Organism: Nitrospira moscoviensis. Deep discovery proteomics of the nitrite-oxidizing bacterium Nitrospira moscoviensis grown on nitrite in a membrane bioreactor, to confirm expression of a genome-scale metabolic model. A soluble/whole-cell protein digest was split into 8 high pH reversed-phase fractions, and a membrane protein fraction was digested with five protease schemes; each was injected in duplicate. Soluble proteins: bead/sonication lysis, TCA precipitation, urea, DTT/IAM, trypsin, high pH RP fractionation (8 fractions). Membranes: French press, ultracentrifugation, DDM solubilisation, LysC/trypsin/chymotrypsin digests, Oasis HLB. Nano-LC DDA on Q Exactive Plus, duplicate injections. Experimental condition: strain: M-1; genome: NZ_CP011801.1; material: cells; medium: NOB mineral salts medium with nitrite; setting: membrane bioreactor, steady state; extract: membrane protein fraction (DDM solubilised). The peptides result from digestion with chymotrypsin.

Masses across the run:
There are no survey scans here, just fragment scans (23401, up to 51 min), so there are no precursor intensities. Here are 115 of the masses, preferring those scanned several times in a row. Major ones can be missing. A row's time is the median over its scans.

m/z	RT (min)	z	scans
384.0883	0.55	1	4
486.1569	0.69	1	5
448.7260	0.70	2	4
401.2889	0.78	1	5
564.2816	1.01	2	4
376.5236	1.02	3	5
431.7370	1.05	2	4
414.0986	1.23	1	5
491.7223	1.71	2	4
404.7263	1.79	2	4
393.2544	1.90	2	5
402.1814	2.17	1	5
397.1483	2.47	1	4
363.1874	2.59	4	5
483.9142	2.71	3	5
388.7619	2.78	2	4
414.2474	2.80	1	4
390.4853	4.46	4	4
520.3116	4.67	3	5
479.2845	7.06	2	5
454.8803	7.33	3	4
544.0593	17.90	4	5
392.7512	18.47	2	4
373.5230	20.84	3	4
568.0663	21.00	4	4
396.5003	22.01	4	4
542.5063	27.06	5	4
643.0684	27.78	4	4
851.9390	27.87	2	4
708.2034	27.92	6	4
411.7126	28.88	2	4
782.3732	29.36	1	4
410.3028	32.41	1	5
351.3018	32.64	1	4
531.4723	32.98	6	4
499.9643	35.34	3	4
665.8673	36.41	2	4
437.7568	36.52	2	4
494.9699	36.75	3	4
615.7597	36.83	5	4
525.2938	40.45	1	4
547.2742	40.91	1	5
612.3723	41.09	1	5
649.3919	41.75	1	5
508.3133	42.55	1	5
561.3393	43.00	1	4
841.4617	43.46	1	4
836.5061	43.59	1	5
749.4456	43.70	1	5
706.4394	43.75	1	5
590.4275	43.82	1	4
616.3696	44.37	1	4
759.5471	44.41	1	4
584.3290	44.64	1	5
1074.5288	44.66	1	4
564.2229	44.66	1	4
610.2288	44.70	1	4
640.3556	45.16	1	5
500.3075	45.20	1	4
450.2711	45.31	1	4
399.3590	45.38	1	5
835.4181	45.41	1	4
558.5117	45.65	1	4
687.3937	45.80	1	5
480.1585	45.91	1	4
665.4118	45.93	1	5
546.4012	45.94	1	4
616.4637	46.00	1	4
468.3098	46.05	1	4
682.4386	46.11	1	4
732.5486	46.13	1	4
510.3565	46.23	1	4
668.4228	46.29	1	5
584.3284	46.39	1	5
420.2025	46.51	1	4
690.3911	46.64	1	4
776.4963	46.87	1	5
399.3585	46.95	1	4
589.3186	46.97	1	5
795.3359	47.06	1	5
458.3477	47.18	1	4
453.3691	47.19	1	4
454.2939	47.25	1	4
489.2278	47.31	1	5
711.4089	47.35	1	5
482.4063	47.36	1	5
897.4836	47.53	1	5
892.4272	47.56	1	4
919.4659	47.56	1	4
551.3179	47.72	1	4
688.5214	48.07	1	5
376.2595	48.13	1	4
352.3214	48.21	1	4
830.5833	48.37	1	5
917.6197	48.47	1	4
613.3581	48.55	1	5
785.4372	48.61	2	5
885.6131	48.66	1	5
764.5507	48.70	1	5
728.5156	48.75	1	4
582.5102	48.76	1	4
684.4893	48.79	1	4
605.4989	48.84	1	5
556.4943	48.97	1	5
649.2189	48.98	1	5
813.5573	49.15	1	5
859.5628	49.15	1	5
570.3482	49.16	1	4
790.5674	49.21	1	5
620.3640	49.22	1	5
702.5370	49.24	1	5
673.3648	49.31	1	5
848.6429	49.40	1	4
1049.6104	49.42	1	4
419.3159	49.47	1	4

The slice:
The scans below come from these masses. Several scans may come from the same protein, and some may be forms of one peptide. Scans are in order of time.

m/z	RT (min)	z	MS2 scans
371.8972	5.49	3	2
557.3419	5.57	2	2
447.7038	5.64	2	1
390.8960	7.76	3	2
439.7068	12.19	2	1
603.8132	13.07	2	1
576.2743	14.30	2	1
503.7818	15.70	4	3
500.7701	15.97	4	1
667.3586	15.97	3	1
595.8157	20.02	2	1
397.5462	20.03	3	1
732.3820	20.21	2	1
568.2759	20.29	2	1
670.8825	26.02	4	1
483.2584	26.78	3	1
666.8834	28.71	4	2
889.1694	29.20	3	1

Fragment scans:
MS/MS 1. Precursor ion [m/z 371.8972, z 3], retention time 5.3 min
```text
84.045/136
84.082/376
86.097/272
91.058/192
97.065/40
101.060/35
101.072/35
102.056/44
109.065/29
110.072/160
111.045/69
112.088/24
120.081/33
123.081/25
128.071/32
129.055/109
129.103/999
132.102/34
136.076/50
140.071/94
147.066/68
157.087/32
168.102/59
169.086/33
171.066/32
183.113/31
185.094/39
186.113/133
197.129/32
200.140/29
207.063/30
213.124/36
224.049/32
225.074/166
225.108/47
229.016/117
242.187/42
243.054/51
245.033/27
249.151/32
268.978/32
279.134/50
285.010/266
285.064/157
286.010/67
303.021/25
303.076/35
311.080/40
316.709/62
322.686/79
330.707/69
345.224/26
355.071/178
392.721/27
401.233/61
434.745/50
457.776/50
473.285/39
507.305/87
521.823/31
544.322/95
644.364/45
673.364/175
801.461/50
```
Best match: AKLKEAQRGL
Estimated confidence: very high, 99%
From: Putative Outer membrane protein, OmpA/MotB family (NITMOv2_0198, A0A0K2G6R5)
Matched peaks:
132.102: y1 +L
345.224: y3 +RG
473.285: y4 +Q
544.322: y5 +A
673.364: y6 +E
801.461: y7 +K
401.233: y7++
457.776: y8++ +L
521.823: y9++ +K
200.140: b2 +AK
392.721: y7-NH3++
183.113: b2-NH3
84.045: imm E-H2O
84.082: imm K-NH3
86.097: imm L/I
101.072: imm Q
102.056: imm E
112.088: imm R-NH3

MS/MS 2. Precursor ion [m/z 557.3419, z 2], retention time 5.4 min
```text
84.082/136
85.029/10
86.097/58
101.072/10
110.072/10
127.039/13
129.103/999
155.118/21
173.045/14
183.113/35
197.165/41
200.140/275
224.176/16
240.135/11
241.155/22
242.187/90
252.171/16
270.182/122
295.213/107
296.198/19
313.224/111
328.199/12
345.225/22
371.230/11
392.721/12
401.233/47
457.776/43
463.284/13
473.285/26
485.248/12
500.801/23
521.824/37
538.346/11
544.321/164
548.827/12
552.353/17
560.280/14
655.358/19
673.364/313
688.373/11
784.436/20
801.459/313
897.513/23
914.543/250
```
The same neutral mass as scan 1, at another charge and at about the same time. Recurring here: scan 1's y3, y4, y5, y6, y7, y7++, y8++ and y9++.
Best match: AKLKEAQRGL
Estimated confidence: very high, 99%
From: Putative Outer membrane protein, OmpA/MotB family (NITMOv2_0198, A0A0K2G6R5)
Matched peaks:
345.225: y3 +RGL
473.285: y4 +Q
544.321: y5 +A
673.364: y6 +E
801.459: y7 +K
401.233: y7++
914.543: y8 +L
457.776: y8++
521.824: y9++ +K
200.140: b2 +AK
313.224: b3 +L
463.284: b8++
328.199: y3-NH3
655.358: y6-H2O
784.436: y7-NH3
392.721: y7-NH3++
897.513: y8-NH3
183.113: b2-NH3
295.213: b3-H2O
296.198: b3-NH3
552.353: b5-H2O
548.827: p-NH3++
242.187: int(KL)
371.230: int(LKE)
485.248: int(EAQR)
84.082: imm K-NH3
86.097: imm L/I
101.072: imm Q

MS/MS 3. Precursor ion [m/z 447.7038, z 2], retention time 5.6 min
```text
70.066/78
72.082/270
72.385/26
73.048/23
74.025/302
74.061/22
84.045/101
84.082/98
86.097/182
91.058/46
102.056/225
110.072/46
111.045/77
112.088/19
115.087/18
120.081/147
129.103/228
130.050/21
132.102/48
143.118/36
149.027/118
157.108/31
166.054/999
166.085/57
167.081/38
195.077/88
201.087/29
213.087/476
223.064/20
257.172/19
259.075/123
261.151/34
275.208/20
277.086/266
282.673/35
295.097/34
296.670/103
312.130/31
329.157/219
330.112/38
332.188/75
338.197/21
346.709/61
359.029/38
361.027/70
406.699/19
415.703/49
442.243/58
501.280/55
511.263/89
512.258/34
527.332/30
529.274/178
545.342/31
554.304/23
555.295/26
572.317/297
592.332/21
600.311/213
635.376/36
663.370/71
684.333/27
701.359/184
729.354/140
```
Best match: RGDLSAEM[Oxidation]
Estimated confidence: very high, 99%
From: Putative Outer membrane protein, OmpA/MotB family (NITMOv2_0198, A0A0K2G6R5)
Matched peaks:
166.054: y1 +M[Oxidation]
295.097: y2 +E
329.157: b3 +RGD
442.243: b4 +L
529.274: b5 +S
600.311: b6 +A
729.354: b7 +E
277.086: y2-H2O
312.130: b3-NH3
511.263: b5-H2O
501.280: a5
572.317: a6
701.359: a7
415.703: p-CH4SO++
84.045: imm E-H2O
86.097: imm L/I
102.056: imm E
112.088: imm R-NH3

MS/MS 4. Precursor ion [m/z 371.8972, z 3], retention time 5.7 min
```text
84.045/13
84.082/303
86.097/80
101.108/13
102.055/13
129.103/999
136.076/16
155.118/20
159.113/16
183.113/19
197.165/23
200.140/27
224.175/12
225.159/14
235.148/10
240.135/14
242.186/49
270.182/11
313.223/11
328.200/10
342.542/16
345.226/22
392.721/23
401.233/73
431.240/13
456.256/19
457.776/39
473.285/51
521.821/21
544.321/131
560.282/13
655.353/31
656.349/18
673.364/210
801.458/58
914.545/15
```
The same precursor as scan 1 and at about the same time. Shared peaks include scan 1's y3, y4, y5, y6, y7, y7++, y8++ and y9++.
Best match: AKLKEAQRGL
Estimated confidence: very high, 99%
From: Putative Outer membrane protein, OmpA/MotB family (NITMOv2_0198, A0A0K2G6R5)
Matched peaks:
345.226: y3 +RGL
473.285: y4 +Q
544.321: y5 +A
673.364: y6 +E
801.458: y7 +K
401.233: y7++
914.545: y8 +L
457.776: y8++
521.821: y9++ +K
200.140: b2 +AK
313.223: b3 +L
328.200: y3-NH3
456.256: y4-NH3
655.353: y6-H2O
392.721: y7-NH3++
183.113: b2-NH3
84.045: imm E-H2O
84.082: imm K-NH3
86.097: imm L/I
101.108: imm K
102.055: imm E

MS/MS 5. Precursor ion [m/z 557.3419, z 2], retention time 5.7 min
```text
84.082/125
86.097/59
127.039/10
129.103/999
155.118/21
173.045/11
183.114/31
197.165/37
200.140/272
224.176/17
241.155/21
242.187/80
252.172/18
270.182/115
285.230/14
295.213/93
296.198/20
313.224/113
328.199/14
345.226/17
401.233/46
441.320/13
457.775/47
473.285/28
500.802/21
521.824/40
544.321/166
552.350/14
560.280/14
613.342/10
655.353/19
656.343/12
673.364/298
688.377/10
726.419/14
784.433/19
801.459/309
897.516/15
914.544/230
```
The same precursor as scan 2 and at about the same time. Recurring here: scan 2's y4, y5, y6, y7, y7++, y8, y8++ and y9++.
Best match: AKLKEAQRGL
Estimated confidence: very high, 99%
From: Putative Outer membrane protein, OmpA/MotB family (NITMOv2_0198, A0A0K2G6R5)
Matched peaks:
345.226: y3 +RGL
473.285: y4 +Q
544.321: y5 +A
673.364: y6 +E
801.459: y7 +K
401.233: y7++
914.544: y8 +L
457.775: y8++
521.824: y9++ +K
200.140: b2 +AK
313.224: b3 +L
441.320: b4 +K
328.199: y3-NH3
655.353: y6-H2O
656.343: y6-NH3
784.433: y7-NH3
897.516: y8-NH3
183.114: b2-NH3
295.213: b3-H2O
296.198: b3-NH3
552.350: b5-H2O
285.230: a3
242.187: int(KL)
84.082: imm K-NH3
86.097: imm L/I

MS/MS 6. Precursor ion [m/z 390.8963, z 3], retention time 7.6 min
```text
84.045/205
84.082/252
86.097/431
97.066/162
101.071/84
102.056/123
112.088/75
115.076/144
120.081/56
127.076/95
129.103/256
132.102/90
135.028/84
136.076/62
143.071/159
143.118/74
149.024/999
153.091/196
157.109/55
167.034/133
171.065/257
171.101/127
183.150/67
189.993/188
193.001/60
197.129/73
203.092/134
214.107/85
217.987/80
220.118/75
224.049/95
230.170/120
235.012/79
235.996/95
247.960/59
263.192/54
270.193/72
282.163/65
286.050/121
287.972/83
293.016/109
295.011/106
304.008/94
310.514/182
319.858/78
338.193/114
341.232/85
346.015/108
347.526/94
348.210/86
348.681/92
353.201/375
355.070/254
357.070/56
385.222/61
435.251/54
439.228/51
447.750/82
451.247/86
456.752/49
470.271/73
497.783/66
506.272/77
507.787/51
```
Best match: RLAERERQL
Estimated confidence: moderate, 80%
From: Putative Outer membrane protein, OmpA/MotB family (NITMOv2_0198, A0A0K2G6R5), if the peptide is right
Matched peaks:
132.102: y1 +L
451.247: y7++
507.787: y8++ +L
270.193: b2 +RL
341.232: b3 +A
470.271: b4 +E
447.750: b7-NH3++
385.222: p-NH3+++
84.045: imm E-H2O
86.097: imm L/I
101.071: imm Q
102.056: imm E
112.088: imm R-NH3

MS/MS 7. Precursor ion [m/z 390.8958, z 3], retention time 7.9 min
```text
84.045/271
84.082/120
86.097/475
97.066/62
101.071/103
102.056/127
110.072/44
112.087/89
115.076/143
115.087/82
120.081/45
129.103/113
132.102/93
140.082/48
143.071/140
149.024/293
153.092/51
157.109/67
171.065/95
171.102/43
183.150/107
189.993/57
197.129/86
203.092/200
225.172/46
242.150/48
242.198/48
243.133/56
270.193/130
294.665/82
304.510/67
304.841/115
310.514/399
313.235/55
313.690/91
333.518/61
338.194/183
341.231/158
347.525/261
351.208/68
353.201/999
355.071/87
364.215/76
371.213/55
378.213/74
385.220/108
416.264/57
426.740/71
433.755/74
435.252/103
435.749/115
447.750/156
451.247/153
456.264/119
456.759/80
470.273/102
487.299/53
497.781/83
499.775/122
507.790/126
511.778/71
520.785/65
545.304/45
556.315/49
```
Best match: RLAERERQL
Estimated confidence: very high, 99%
From: Putative Outer membrane protein, OmpA/MotB family (NITMOv2_0198, A0A0K2G6R5)
Matched peaks:
132.102: y1 +L
416.264: y3 +RQ
545.304: y4 +E
351.208: y5++ +R
451.247: y7++ +AE
507.790: y8++ +L
270.193: b2 +RL
341.231: b3 +A
470.273: b4 +E
313.690: b5++ +R
378.213: b6++ +E
456.264: b7++ +R
242.150: y2-H2O
243.133: y2-NH3
447.750: b7-NH3++
511.778: b8-NH3++
242.198: a2
313.235: a3
385.220: p-NH3+++
84.045: imm E-H2O
86.097: imm L/I
101.071: imm Q
102.056: imm E
112.087: imm R-NH3

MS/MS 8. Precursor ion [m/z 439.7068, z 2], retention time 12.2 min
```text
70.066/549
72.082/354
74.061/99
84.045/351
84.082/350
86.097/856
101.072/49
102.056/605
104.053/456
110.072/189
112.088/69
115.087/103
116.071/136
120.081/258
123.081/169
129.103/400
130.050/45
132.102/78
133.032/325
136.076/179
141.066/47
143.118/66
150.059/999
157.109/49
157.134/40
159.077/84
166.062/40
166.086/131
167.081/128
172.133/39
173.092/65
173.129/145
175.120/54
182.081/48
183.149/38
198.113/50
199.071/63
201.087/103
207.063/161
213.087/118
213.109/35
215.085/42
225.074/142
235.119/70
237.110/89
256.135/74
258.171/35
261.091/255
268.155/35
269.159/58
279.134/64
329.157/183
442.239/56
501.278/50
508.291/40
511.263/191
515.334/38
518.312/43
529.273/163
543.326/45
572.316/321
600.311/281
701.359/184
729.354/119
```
Relative to scan 3, this peptide measures about 15.99 Da lighter. Recurring here: that scan's b3, b4, b5, b6 and b7. Moved by the same mass: scan 3's y1 to 150.059.
Best match: RGDLSAEM
Estimated confidence: very high, 99%
From: Putative Outer membrane protein, OmpA/MotB family (NITMOv2_0198, A0A0K2G6R5)
Matched peaks:
150.059: y1 +M
329.157: b3 +RGD
442.239: b4 +L
529.273: b5 +S
600.311: b6 +A
729.354: b7 +E
261.091: y2-H2O
213.109: b4-NH3++
511.263: b5-H2O
256.135: b5-H2O++
501.278: a5
572.316: a6
701.359: a7
84.045: imm E-H2O
86.097: imm L/I
102.056: imm E
104.053: imm M
112.088: imm R-NH3

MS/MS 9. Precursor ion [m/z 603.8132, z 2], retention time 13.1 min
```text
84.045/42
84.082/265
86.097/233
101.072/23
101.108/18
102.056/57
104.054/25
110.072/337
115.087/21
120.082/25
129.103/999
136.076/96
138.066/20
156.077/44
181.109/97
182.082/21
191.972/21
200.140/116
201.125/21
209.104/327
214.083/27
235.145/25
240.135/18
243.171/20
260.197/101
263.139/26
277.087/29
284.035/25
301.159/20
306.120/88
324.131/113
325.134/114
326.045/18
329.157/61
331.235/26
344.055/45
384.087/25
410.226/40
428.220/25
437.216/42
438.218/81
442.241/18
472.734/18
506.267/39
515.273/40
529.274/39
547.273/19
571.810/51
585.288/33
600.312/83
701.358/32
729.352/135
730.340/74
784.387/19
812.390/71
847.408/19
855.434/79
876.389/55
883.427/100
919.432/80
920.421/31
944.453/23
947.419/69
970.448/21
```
Against scan 3, the neutral mass is about 312.22 Da heavier. The peaks in common include that scan's b3, b4, b5, b6 and b7.
Best match: RGDLSAEM[Oxidation]AKL
Estimated confidence: very high, 99%
From: Putative Outer membrane protein, OmpA/MotB family (NITMOv2_0198, A0A0K2G6R5)
Matched peaks:
260.197: y2 +KL
331.235: y3 +A
329.157: b3 +RGD
442.241: b4 +L
529.274: b5 +S
600.312: b6 +A
729.352: b7 +E
876.389: b8 +M[Oxidation]
947.419: b9 +A
243.171: y2-NH3
812.390: b8-CH4SO
883.427: b9-CH4SO
301.159: a3
701.358: a7
919.432: a9
571.810: p-CH4SO++
84.045: imm E-H2O
84.082: imm K-NH3
86.097: imm L/I
101.108: imm K
102.056: imm E
104.054: imm M

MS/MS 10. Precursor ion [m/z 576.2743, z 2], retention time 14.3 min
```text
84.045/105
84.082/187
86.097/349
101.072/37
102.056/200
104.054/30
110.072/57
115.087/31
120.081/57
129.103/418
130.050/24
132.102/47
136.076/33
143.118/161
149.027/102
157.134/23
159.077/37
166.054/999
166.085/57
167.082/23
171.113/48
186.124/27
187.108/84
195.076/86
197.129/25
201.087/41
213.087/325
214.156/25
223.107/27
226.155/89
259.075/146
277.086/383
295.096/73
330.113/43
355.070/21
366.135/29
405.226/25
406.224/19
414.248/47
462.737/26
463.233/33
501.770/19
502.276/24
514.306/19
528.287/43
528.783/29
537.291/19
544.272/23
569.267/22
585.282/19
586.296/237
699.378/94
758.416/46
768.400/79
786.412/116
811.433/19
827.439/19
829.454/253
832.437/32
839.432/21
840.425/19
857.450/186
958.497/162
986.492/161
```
Against scan 3, the neutral mass is about 257.14 Da heavier. Recurring here: scan 3's y1 and y2. Moved by the same mass: that scan's b3 to 586.296 (b6 here), b4 to 699.378 (b7 here), b5 to 786.412 (b8 here), b6 to 857.450 (b9 here), b7 to 986.492 (b10 here).
Best match: SGLRGDLSAEM[Oxidation]
Estimated confidence: very high, 99%
From: Putative Outer membrane protein, OmpA/MotB family (NITMOv2_0198, A0A0K2G6R5)
Matched peaks:
166.054: y1 +M[Oxidation]
295.096: y2 +E
366.135: y3 +A
414.248: b4
586.296: b6 +GD
699.378: b7 +L
786.412: b8 +S
857.450: b9 +A
986.492: b10 +E
277.086: y2-H2O
569.267: b6-NH3
768.400: b8-H2O
839.432: b9-H2O
840.425: b9-NH3
758.416: a8
829.454: a9
958.497: a10
544.272: p-CH4SO++
143.118: int(GL-CO)
159.077: int(SA)
171.113: int(GL)
201.087: int(AE)
84.045: imm E-H2O
86.097: imm L/I
102.056: imm E
104.054: imm M

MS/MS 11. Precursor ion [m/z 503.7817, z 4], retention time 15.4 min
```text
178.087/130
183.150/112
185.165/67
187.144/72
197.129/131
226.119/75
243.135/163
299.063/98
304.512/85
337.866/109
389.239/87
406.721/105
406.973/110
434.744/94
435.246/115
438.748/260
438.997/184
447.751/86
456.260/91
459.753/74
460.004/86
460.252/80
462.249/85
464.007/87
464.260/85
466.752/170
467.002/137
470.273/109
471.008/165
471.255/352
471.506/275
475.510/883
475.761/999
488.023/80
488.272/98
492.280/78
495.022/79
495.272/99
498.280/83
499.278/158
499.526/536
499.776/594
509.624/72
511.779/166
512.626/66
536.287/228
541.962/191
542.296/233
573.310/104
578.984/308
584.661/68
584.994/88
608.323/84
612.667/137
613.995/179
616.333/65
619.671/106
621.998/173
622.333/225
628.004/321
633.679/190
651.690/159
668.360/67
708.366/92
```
Best match: RLAERERQLAERDKEL
Estimated confidence: low, 40%
From: Putative Outer membrane protein, OmpA/MotB family (NITMOv2_0198, A0A0K2G6R5), if the peptide is right
Matched peaks:
389.239: y3 +KEL
470.273: b4
456.260: b7++ +RER
304.512: b7+++
541.962: b13+++
584.661: b14+++ +K
243.135: y2-H2O
542.296: y9-H2O++
447.751: b7-NH3++
511.779: b8-NH3++
668.360: b11-NH3++
499.278: p-H2O++++
499.526: p-NH3++++
499.776: p-NH3++++ 13C
584.994: b14+++ 13C

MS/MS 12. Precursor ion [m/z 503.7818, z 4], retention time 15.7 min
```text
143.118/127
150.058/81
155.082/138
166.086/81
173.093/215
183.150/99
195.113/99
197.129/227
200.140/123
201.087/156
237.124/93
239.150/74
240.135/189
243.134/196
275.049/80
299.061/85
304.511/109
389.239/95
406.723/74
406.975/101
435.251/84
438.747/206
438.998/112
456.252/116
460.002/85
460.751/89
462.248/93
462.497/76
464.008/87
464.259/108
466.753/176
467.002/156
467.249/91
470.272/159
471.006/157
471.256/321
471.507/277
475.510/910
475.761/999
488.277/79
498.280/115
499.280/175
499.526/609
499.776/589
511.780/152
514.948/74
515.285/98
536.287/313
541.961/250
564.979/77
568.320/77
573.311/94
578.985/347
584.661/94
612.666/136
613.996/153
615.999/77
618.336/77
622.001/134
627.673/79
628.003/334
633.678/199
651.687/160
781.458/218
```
Best match: RLAERERQLAERDKEL
Estimated confidence: low, 40%
From: Putative Outer membrane protein, OmpA/MotB family (NITMOv2_0198, A0A0K2G6R5), if the peptide is right
Matched peaks:
389.239: y3 +KEL
514.948: y12+++
470.272: b4
304.511: b7+++ +RER
541.961: b13+++
584.661: b14+++ +K
627.673: b15+++ +E
243.134: y2-H2O
511.780: b8-NH3++
568.320: b9-NH3++
499.280: p-H2O++++
499.526: p-NH3++++
499.776: p-NH3++++ 13C
515.285: y12+++ 13C

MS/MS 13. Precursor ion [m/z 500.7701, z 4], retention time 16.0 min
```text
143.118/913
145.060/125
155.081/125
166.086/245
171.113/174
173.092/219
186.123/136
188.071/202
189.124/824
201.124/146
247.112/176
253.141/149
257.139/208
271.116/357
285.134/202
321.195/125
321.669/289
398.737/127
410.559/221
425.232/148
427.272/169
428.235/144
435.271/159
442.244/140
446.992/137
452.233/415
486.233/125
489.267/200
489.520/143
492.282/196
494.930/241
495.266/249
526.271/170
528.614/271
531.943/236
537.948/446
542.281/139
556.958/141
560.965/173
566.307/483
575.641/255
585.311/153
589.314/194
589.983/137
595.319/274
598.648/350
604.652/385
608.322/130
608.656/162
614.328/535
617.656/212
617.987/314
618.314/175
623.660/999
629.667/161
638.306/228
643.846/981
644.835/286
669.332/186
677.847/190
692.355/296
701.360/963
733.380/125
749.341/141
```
Best match: AERERQLAERDKELSGL
Estimated confidence: high, 95%
From: Putative Outer membrane protein, OmpA/MotB family (NITMOv2_0198, A0A0K2G6R5)
Matched peaks:
189.124: y2 +GL
486.233: b4
321.669: b5++ +R
442.244: b7++ +QL
542.281: b9++ +AE
677.847: b11++ +RD
452.233: b11+++
494.930: b12+++ +K
537.948: b13+++ +E
575.641: b14+++ +L
604.652: b15+++ +S
623.660: b16+++ +G
171.113: y2-H2O
669.332: b11-NH3++
733.380: b12-NH3++
173.092: a2
495.266: b12+++ 13C

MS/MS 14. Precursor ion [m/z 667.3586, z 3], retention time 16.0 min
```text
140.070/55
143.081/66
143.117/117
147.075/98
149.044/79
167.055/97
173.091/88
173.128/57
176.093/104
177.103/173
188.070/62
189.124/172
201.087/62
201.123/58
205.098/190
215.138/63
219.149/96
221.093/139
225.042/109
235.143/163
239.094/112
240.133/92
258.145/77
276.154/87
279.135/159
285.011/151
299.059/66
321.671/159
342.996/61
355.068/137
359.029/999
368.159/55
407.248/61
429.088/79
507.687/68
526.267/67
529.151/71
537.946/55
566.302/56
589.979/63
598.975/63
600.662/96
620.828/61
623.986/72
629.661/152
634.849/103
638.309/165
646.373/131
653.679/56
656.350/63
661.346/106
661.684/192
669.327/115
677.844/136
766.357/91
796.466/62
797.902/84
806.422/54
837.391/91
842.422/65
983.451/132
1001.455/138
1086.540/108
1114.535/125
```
Same neutral mass as scan 13, in a different charge state and at about the same time. Shared peaks include scan 13's b5++, b11++ and y2.
Best match: AERERQLAERDKELSGL
Estimated confidence: high, 90%
From: Putative Outer membrane protein, OmpA/MotB family (NITMOv2_0198, A0A0K2G6R5)
Matched peaks:
189.124: y2 +GL
276.154: y3 +S
646.373: y6 +KEL
600.662: y15+++
201.087: b2 +AE
321.671: b5++ +RER
677.844: b11++
806.422: b13++ +KE
258.145: y3-H2O
669.327: b11-NH3++
797.902: b13-NH3++
173.091: a2
661.346: p-H2O+++
661.684: p-NH3+++

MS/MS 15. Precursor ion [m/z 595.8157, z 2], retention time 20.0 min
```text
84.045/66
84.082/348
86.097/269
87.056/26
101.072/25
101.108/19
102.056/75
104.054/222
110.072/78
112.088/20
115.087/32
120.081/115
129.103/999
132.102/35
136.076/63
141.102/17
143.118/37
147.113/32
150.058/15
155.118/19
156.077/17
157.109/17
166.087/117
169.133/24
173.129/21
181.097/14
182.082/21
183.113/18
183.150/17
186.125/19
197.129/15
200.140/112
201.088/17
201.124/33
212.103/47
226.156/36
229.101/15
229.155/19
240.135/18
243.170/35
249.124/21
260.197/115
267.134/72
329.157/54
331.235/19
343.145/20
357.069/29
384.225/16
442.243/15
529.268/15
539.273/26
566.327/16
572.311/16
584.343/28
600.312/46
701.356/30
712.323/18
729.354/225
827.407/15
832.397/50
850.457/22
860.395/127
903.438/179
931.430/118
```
Against scan 9, this peptide measures about 16.00 Da lighter. Shared peaks include that scan's b3, b4, b6, b7, y2 and y3. Shifted by that mass: scan 9's b8 to 860.395, b9 to 931.430.
Best match: RGDLSAEMAKL
Estimated confidence: very high, 99%
From: Putative Outer membrane protein, OmpA/MotB family (NITMOv2_0198, A0A0K2G6R5)
Matched peaks:
132.102: y1 +L
260.197: y2 +K
331.235: y3 +A
329.157: b3 +RGD
442.243: b4 +L
600.312: b6 +SA
729.354: b7 +E
860.395: b8 +M
931.430: b9 +A
243.170: y2-NH3
712.323: b7-NH3
701.356: a7
832.397: a8
903.438: a9
84.045: imm E-H2O
84.082: imm K-NH3
86.097: imm L/I
101.108: imm K
102.056: imm E
104.054: imm M
112.088: imm R-NH3

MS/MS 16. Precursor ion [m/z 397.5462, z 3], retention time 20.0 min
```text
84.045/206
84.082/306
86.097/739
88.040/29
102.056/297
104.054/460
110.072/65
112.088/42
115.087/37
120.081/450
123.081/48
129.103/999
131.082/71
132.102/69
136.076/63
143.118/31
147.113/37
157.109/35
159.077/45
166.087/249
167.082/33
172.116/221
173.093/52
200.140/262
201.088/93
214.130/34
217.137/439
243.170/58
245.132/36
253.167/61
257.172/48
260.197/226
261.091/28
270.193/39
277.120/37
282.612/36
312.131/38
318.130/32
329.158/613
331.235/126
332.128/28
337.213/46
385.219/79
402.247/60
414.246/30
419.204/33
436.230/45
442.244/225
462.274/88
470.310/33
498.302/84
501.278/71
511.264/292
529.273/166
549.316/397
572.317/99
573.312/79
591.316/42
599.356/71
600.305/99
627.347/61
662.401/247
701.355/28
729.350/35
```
Same neutral mass as scan 15, at another charge and at about the same time. Shared peaks include scan 15's b3, b4, b6, b7, y1, y2 and y3.
Best match: RGDLSAEMAKL
Estimated confidence: very high, 99%
From: Putative Outer membrane protein, OmpA/MotB family (NITMOv2_0198, A0A0K2G6R5)
Matched peaks:
132.102: y1 +L
260.197: y2 +K
331.235: y3 +A
462.274: y4 +M
591.316: y5 +E
214.130: b2 +RG
329.158: b3 +D
442.244: b4 +L
529.273: b5 +S
600.305: b6 +A
729.350: b7 +E
243.170: y2-NH3
573.312: y5-H2O
312.131: b3-NH3
511.264: b5-H2O
414.246: a4
501.278: a5
572.317: a6
701.355: a7
332.128: int(AEM)
84.045: imm E-H2O
84.082: imm K-NH3
86.097: imm L/I
88.040: imm D
102.056: imm E
104.054: imm M
112.088: imm R-NH3

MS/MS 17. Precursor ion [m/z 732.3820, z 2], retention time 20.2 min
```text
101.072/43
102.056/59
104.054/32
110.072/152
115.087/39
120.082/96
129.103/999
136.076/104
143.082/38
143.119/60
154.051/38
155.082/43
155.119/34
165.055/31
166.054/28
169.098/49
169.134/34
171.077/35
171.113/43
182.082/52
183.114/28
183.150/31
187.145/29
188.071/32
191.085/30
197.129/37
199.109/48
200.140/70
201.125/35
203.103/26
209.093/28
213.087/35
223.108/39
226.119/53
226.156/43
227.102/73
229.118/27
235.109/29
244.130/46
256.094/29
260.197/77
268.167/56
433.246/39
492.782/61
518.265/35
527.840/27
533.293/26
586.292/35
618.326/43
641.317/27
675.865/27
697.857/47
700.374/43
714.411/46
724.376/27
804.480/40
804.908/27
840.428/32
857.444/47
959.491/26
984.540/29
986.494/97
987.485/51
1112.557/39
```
Against scan 9, this peptide measures about 257.14 Da heavier. The peaks in common include scan 9's y2. Shifted by that mass: that scan's b3 to 586.292 (b6 here), b6 to 857.444 (b9 here), b7 to 986.494 (b10 here).
Best match: SGLRGDLSAEM[Oxidation]AKL
Estimated confidence: high, 90%
From: Putative Outer membrane protein, OmpA/MotB family (NITMOv2_0198, A0A0K2G6R5)
Matched peaks:
260.197: y2 +KL
586.292: b6
857.444: b9 +LSA
986.494: b10 +E
840.428: b9-NH3
102.056: imm E
104.054: imm M

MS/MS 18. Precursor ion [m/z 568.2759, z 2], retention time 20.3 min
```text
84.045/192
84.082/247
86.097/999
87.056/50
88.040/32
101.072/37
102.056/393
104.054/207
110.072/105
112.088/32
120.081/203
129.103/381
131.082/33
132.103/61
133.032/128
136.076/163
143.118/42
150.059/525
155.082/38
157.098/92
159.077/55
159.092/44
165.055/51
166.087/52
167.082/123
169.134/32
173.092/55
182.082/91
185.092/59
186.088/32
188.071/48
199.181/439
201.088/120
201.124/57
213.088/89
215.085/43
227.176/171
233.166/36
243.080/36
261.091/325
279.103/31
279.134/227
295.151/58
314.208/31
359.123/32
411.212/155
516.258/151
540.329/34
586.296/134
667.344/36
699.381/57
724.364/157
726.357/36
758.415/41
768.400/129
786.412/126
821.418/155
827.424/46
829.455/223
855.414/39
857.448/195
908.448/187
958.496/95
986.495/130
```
Relative to scan 10, this peptide measures about 16.00 Da lighter. Recurring here: that scan's b6, b7, b8, b9 and b10. Shifted by that mass: scan 10's y1 to 150.059, y2 to 279.103.
Best match: SGLRGDLSAEM
Estimated confidence: very high, 99%
From: Putative Outer membrane protein, OmpA/MotB family (NITMOv2_0198, A0A0K2G6R5)
Matched peaks:
150.059: y1 +M
279.103: y2 +E
586.296: b6
699.381: b7 +L
786.412: b8 +S
857.448: b9 +A
986.495: b10 +E
261.091: y2-H2O
768.400: b8-H2O
758.415: a8
829.455: a9
958.496: a10
84.045: imm E-H2O
86.097: imm L/I
88.040: imm D
102.056: imm E
104.054: imm M
112.088: imm R-NH3

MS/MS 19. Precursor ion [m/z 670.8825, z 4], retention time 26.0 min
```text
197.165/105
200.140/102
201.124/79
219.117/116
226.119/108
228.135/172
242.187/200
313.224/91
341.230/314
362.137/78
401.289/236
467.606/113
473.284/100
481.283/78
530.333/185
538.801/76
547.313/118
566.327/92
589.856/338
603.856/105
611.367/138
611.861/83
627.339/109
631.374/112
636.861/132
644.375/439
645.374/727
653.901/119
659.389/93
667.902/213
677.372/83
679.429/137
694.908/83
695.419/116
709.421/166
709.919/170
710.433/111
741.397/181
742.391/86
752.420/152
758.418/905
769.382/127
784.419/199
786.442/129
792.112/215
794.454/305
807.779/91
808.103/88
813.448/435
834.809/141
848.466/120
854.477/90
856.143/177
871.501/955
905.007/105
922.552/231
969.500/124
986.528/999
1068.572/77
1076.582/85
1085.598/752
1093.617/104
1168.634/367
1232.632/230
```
Best match: IKALRPQIDKGNIM[Oxidation]VDLNNERLL picked at isotope +1
Estimated confidence: very high, 98%
From: Putative Outer membrane protein, OmpA/MotB family (NITMOv2_0198, A0A0K2G6R5)
Matched peaks:
401.289: y3 +RLL
530.333: y4 +E
644.375: y5 +N
758.418: y6 +N
871.501: y7 +L
986.528: y8 +D
1085.598: y9 +V
1232.632: y10 +M[Oxidation]
813.448: y21+++
856.143: y22+++ +K
242.187: b2 +IK
313.224: b3 +A
667.902: b12++
905.007: b16++
741.397: y6-NH3
854.477: y7-NH3
969.500: y8-NH3
1068.572: y9-NH3
1168.634: y10-CH4SO
659.389: b12-NH3++
200.140: int(KA)
226.119: int(PQ)
228.135: int(NI)
341.230: int(ALR)
362.137: int(M[Oxidation]VD)
645.374: y5 13C

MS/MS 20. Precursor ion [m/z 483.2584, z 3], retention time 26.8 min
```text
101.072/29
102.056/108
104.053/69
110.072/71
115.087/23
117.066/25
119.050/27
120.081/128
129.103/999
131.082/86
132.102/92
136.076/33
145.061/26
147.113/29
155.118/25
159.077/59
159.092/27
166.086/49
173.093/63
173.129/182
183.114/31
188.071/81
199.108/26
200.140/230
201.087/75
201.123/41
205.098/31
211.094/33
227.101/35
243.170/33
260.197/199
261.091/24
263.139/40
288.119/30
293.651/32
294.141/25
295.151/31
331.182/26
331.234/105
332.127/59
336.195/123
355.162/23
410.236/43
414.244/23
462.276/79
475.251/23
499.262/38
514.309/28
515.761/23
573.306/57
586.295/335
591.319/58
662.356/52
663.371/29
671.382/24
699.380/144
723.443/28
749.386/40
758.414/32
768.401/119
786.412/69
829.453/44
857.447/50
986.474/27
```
Compared with scan 17, the neutral mass is about 16.00 Da lighter. Recurring here: that scan's b6, b9 and y2.
Best match: SGLRGDLSAEMAKL
Estimated confidence: very high, 99%
From: Putative Outer membrane protein, OmpA/MotB family (NITMOv2_0198, A0A0K2G6R5)
Matched peaks:
132.102: y1 +L
260.197: y2 +K
331.234: y3 +A
462.276: y4 +M
591.319: y5 +E
662.356: y6 +A
749.386: y7 +S
145.061: b2 +SG
414.244: b4 +LR
586.295: b6 +GD
293.651: b6++
699.380: b7 +L
786.412: b8 +S
857.447: b9 +A
243.170: y2-NH3
573.306: y5-H2O
768.401: b8-H2O
117.066: a2
671.382: a7
758.414: a8
829.453: a9
288.119: int(SAE)
331.182: int(MAK)
332.127: int(AEM)
102.056: imm E
104.053: imm M

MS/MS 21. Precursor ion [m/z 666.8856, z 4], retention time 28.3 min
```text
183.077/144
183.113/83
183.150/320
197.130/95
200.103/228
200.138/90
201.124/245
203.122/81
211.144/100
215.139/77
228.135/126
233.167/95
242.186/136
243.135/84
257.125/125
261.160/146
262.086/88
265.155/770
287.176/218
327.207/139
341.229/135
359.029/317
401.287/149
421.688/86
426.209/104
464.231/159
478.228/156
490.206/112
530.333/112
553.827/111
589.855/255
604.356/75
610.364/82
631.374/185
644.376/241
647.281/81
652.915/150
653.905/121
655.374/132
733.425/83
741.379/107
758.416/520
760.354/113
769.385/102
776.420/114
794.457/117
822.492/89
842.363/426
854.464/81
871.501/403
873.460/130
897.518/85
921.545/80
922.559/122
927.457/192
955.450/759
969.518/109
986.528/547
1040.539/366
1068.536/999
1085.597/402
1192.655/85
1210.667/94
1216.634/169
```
Best match: IKALRPQIDKGNIMVDLNNERLL picked at isotope +1
Estimated confidence: high, 85%
From: Putative Outer membrane protein, OmpA/MotB family (NITMOv2_0198, A0A0K2G6R5)
Matched peaks:
401.287: y3 +RLL
530.333: y4 +E
644.376: y5 +N
758.416: y6 +N
871.501: y7 +L
986.528: y8 +D
1085.597: y9 +V
1216.634: y10 +M
242.186: b2 +IK
341.229: int(ALR)

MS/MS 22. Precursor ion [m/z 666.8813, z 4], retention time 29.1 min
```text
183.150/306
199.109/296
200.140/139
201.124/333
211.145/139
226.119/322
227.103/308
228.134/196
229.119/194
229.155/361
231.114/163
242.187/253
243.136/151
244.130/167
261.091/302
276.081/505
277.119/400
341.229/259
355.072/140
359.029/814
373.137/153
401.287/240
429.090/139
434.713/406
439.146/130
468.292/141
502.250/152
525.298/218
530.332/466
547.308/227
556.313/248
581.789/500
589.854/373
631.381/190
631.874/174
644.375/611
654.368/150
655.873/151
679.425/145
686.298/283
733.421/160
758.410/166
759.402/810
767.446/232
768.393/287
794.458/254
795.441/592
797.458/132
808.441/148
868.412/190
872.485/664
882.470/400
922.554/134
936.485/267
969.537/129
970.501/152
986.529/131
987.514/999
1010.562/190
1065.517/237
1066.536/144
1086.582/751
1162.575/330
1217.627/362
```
Best match: IKALRPQIDKGNIMVDLN[Deamidated]NERLL
Estimated confidence: moderate, 80%
Also possible: IKALRPQIDKGNIMVDLNN[Deamidated]ERLL (very low, 5%)
Too few site-determining ions to place the modification firmly.
From: Putative Outer membrane protein, OmpA/MotB family (NITMOv2_0198, A0A0K2G6R5)
Matched peaks (top candidate):
401.287: y3 +RLL
530.332: y4 +E
644.375: y5 +N
759.402: y6 +N[Deamidated]
872.485: y7 +L
987.514: y8 +D
1086.582: y9 +V
1217.627: y10 +M
808.441: y21+++
242.187: b2 +IK
341.229: int(ALR)

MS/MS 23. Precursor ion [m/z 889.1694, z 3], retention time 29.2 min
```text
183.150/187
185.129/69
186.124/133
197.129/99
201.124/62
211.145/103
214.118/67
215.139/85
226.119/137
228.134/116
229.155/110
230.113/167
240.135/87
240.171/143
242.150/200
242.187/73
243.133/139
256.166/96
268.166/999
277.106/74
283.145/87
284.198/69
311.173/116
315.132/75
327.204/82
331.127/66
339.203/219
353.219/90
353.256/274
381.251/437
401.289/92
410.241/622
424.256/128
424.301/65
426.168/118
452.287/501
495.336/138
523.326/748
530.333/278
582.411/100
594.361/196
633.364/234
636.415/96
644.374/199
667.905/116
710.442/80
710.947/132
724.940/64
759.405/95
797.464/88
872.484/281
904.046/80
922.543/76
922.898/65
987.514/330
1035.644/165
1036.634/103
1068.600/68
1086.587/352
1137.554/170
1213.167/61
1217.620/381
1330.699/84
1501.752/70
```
Best match: IKALRPQIDKGNIMVDLN[Deamidated]NERLL picked at isotope +1
Estimated confidence: high, 85%
Also possible: IKALRPQIDKGNIMVDLNN[Deamidated]ERLL picked at isotope +1 (very low, 5%)
From: Putative Outer membrane protein, OmpA/MotB family (NITMOv2_0198, A0A0K2G6R5)
Matched peaks (top candidate):
401.289: y3 +RLL
530.333: y4 +E
644.374: y5 +N
759.405: y6 +N[Deamidated]
872.484: y7 +L
987.514: y8 +D
1086.587: y9 +V
1217.620: y10 +M
1330.699: y11 +I
1501.752: y13 +GN
242.187: b2 +IK
582.411: b5 +ALR
1035.644: b9
667.905: b12++ +KGN
452.287: b8-NH3++
339.203: int(PQI)

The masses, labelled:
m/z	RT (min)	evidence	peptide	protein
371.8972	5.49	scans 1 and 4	AKLKEAQRGL	Putative Outer membrane protein, OmpA/MotB family (A0A0K2G6R5)
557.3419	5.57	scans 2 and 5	AKLKEAQRGL	Putative Outer membrane protein, OmpA/MotB family (A0A0K2G6R5)
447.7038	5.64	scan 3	RGDLSAEM[Oxidation]	Putative Outer membrane protein, OmpA/MotB family (A0A0K2G6R5)
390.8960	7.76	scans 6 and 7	RLAERERQL	Putative Outer membrane protein, OmpA/MotB family (A0A0K2G6R5)
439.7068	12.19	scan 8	RGDLSAEM	Putative Outer membrane protein, OmpA/MotB family (A0A0K2G6R5)
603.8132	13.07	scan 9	RGDLSAEM[Oxidation]AKL	Putative Outer membrane protein, OmpA/MotB family (A0A0K2G6R5)
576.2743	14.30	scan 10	SGLRGDLSAEM[Oxidation]	Putative Outer membrane protein, OmpA/MotB family (A0A0K2G6R5)
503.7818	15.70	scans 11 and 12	RLAERERQLAERDKEL (only a guess)	Putative Outer membrane protein, OmpA/MotB family (A0A0K2G6R5), if the peptide is right
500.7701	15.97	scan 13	AERERQLAERDKELSGL	Putative Outer membrane protein, OmpA/MotB family (A0A0K2G6R5)
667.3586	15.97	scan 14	AERERQLAERDKELSGL	Putative Outer membrane protein, OmpA/MotB family (A0A0K2G6R5)
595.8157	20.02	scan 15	RGDLSAEMAKL	Putative Outer membrane protein, OmpA/MotB family (A0A0K2G6R5)
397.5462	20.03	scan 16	RGDLSAEMAKL	Putative Outer membrane protein, OmpA/MotB family (A0A0K2G6R5)
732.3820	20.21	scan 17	SGLRGDLSAEM[Oxidation]AKL	Putative Outer membrane protein, OmpA/MotB family (A0A0K2G6R5)
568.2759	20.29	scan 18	SGLRGDLSAEM	Putative Outer membrane protein, OmpA/MotB family (A0A0K2G6R5)
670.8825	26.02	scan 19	IKALRPQIDKGNIM[Oxidation]VDLNNERLL picked at isotope +1	Putative Outer membrane protein, OmpA/MotB family (A0A0K2G6R5)
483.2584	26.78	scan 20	SGLRGDLSAEMAKL	Putative Outer membrane protein, OmpA/MotB family (A0A0K2G6R5)
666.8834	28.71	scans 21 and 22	IKALRPQIDKGNIMVDLNNERLL picked at isotope +1	Putative Outer membrane protein, OmpA/MotB family (A0A0K2G6R5)
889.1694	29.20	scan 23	IKALRPQIDKGNIMVDLN[Deamidated]NERLL picked at isotope +1	Putative Outer membrane protein, OmpA/MotB family (A0A0K2G6R5)

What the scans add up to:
- Scans 1, 2, 3, 4, 5, 7, 8, 9, 10, 13, 14, 15, 16, 17, 18, 19, 20, 21, 22 and 23: 8 peptides of Putative Outer membrane protein, OmpA/MotB family (NITMOv2_0198, A0A0K2G6R5). These scans cover residues 240-299 of its 415 residues. Scans 6, 11 and 12 may belong here too.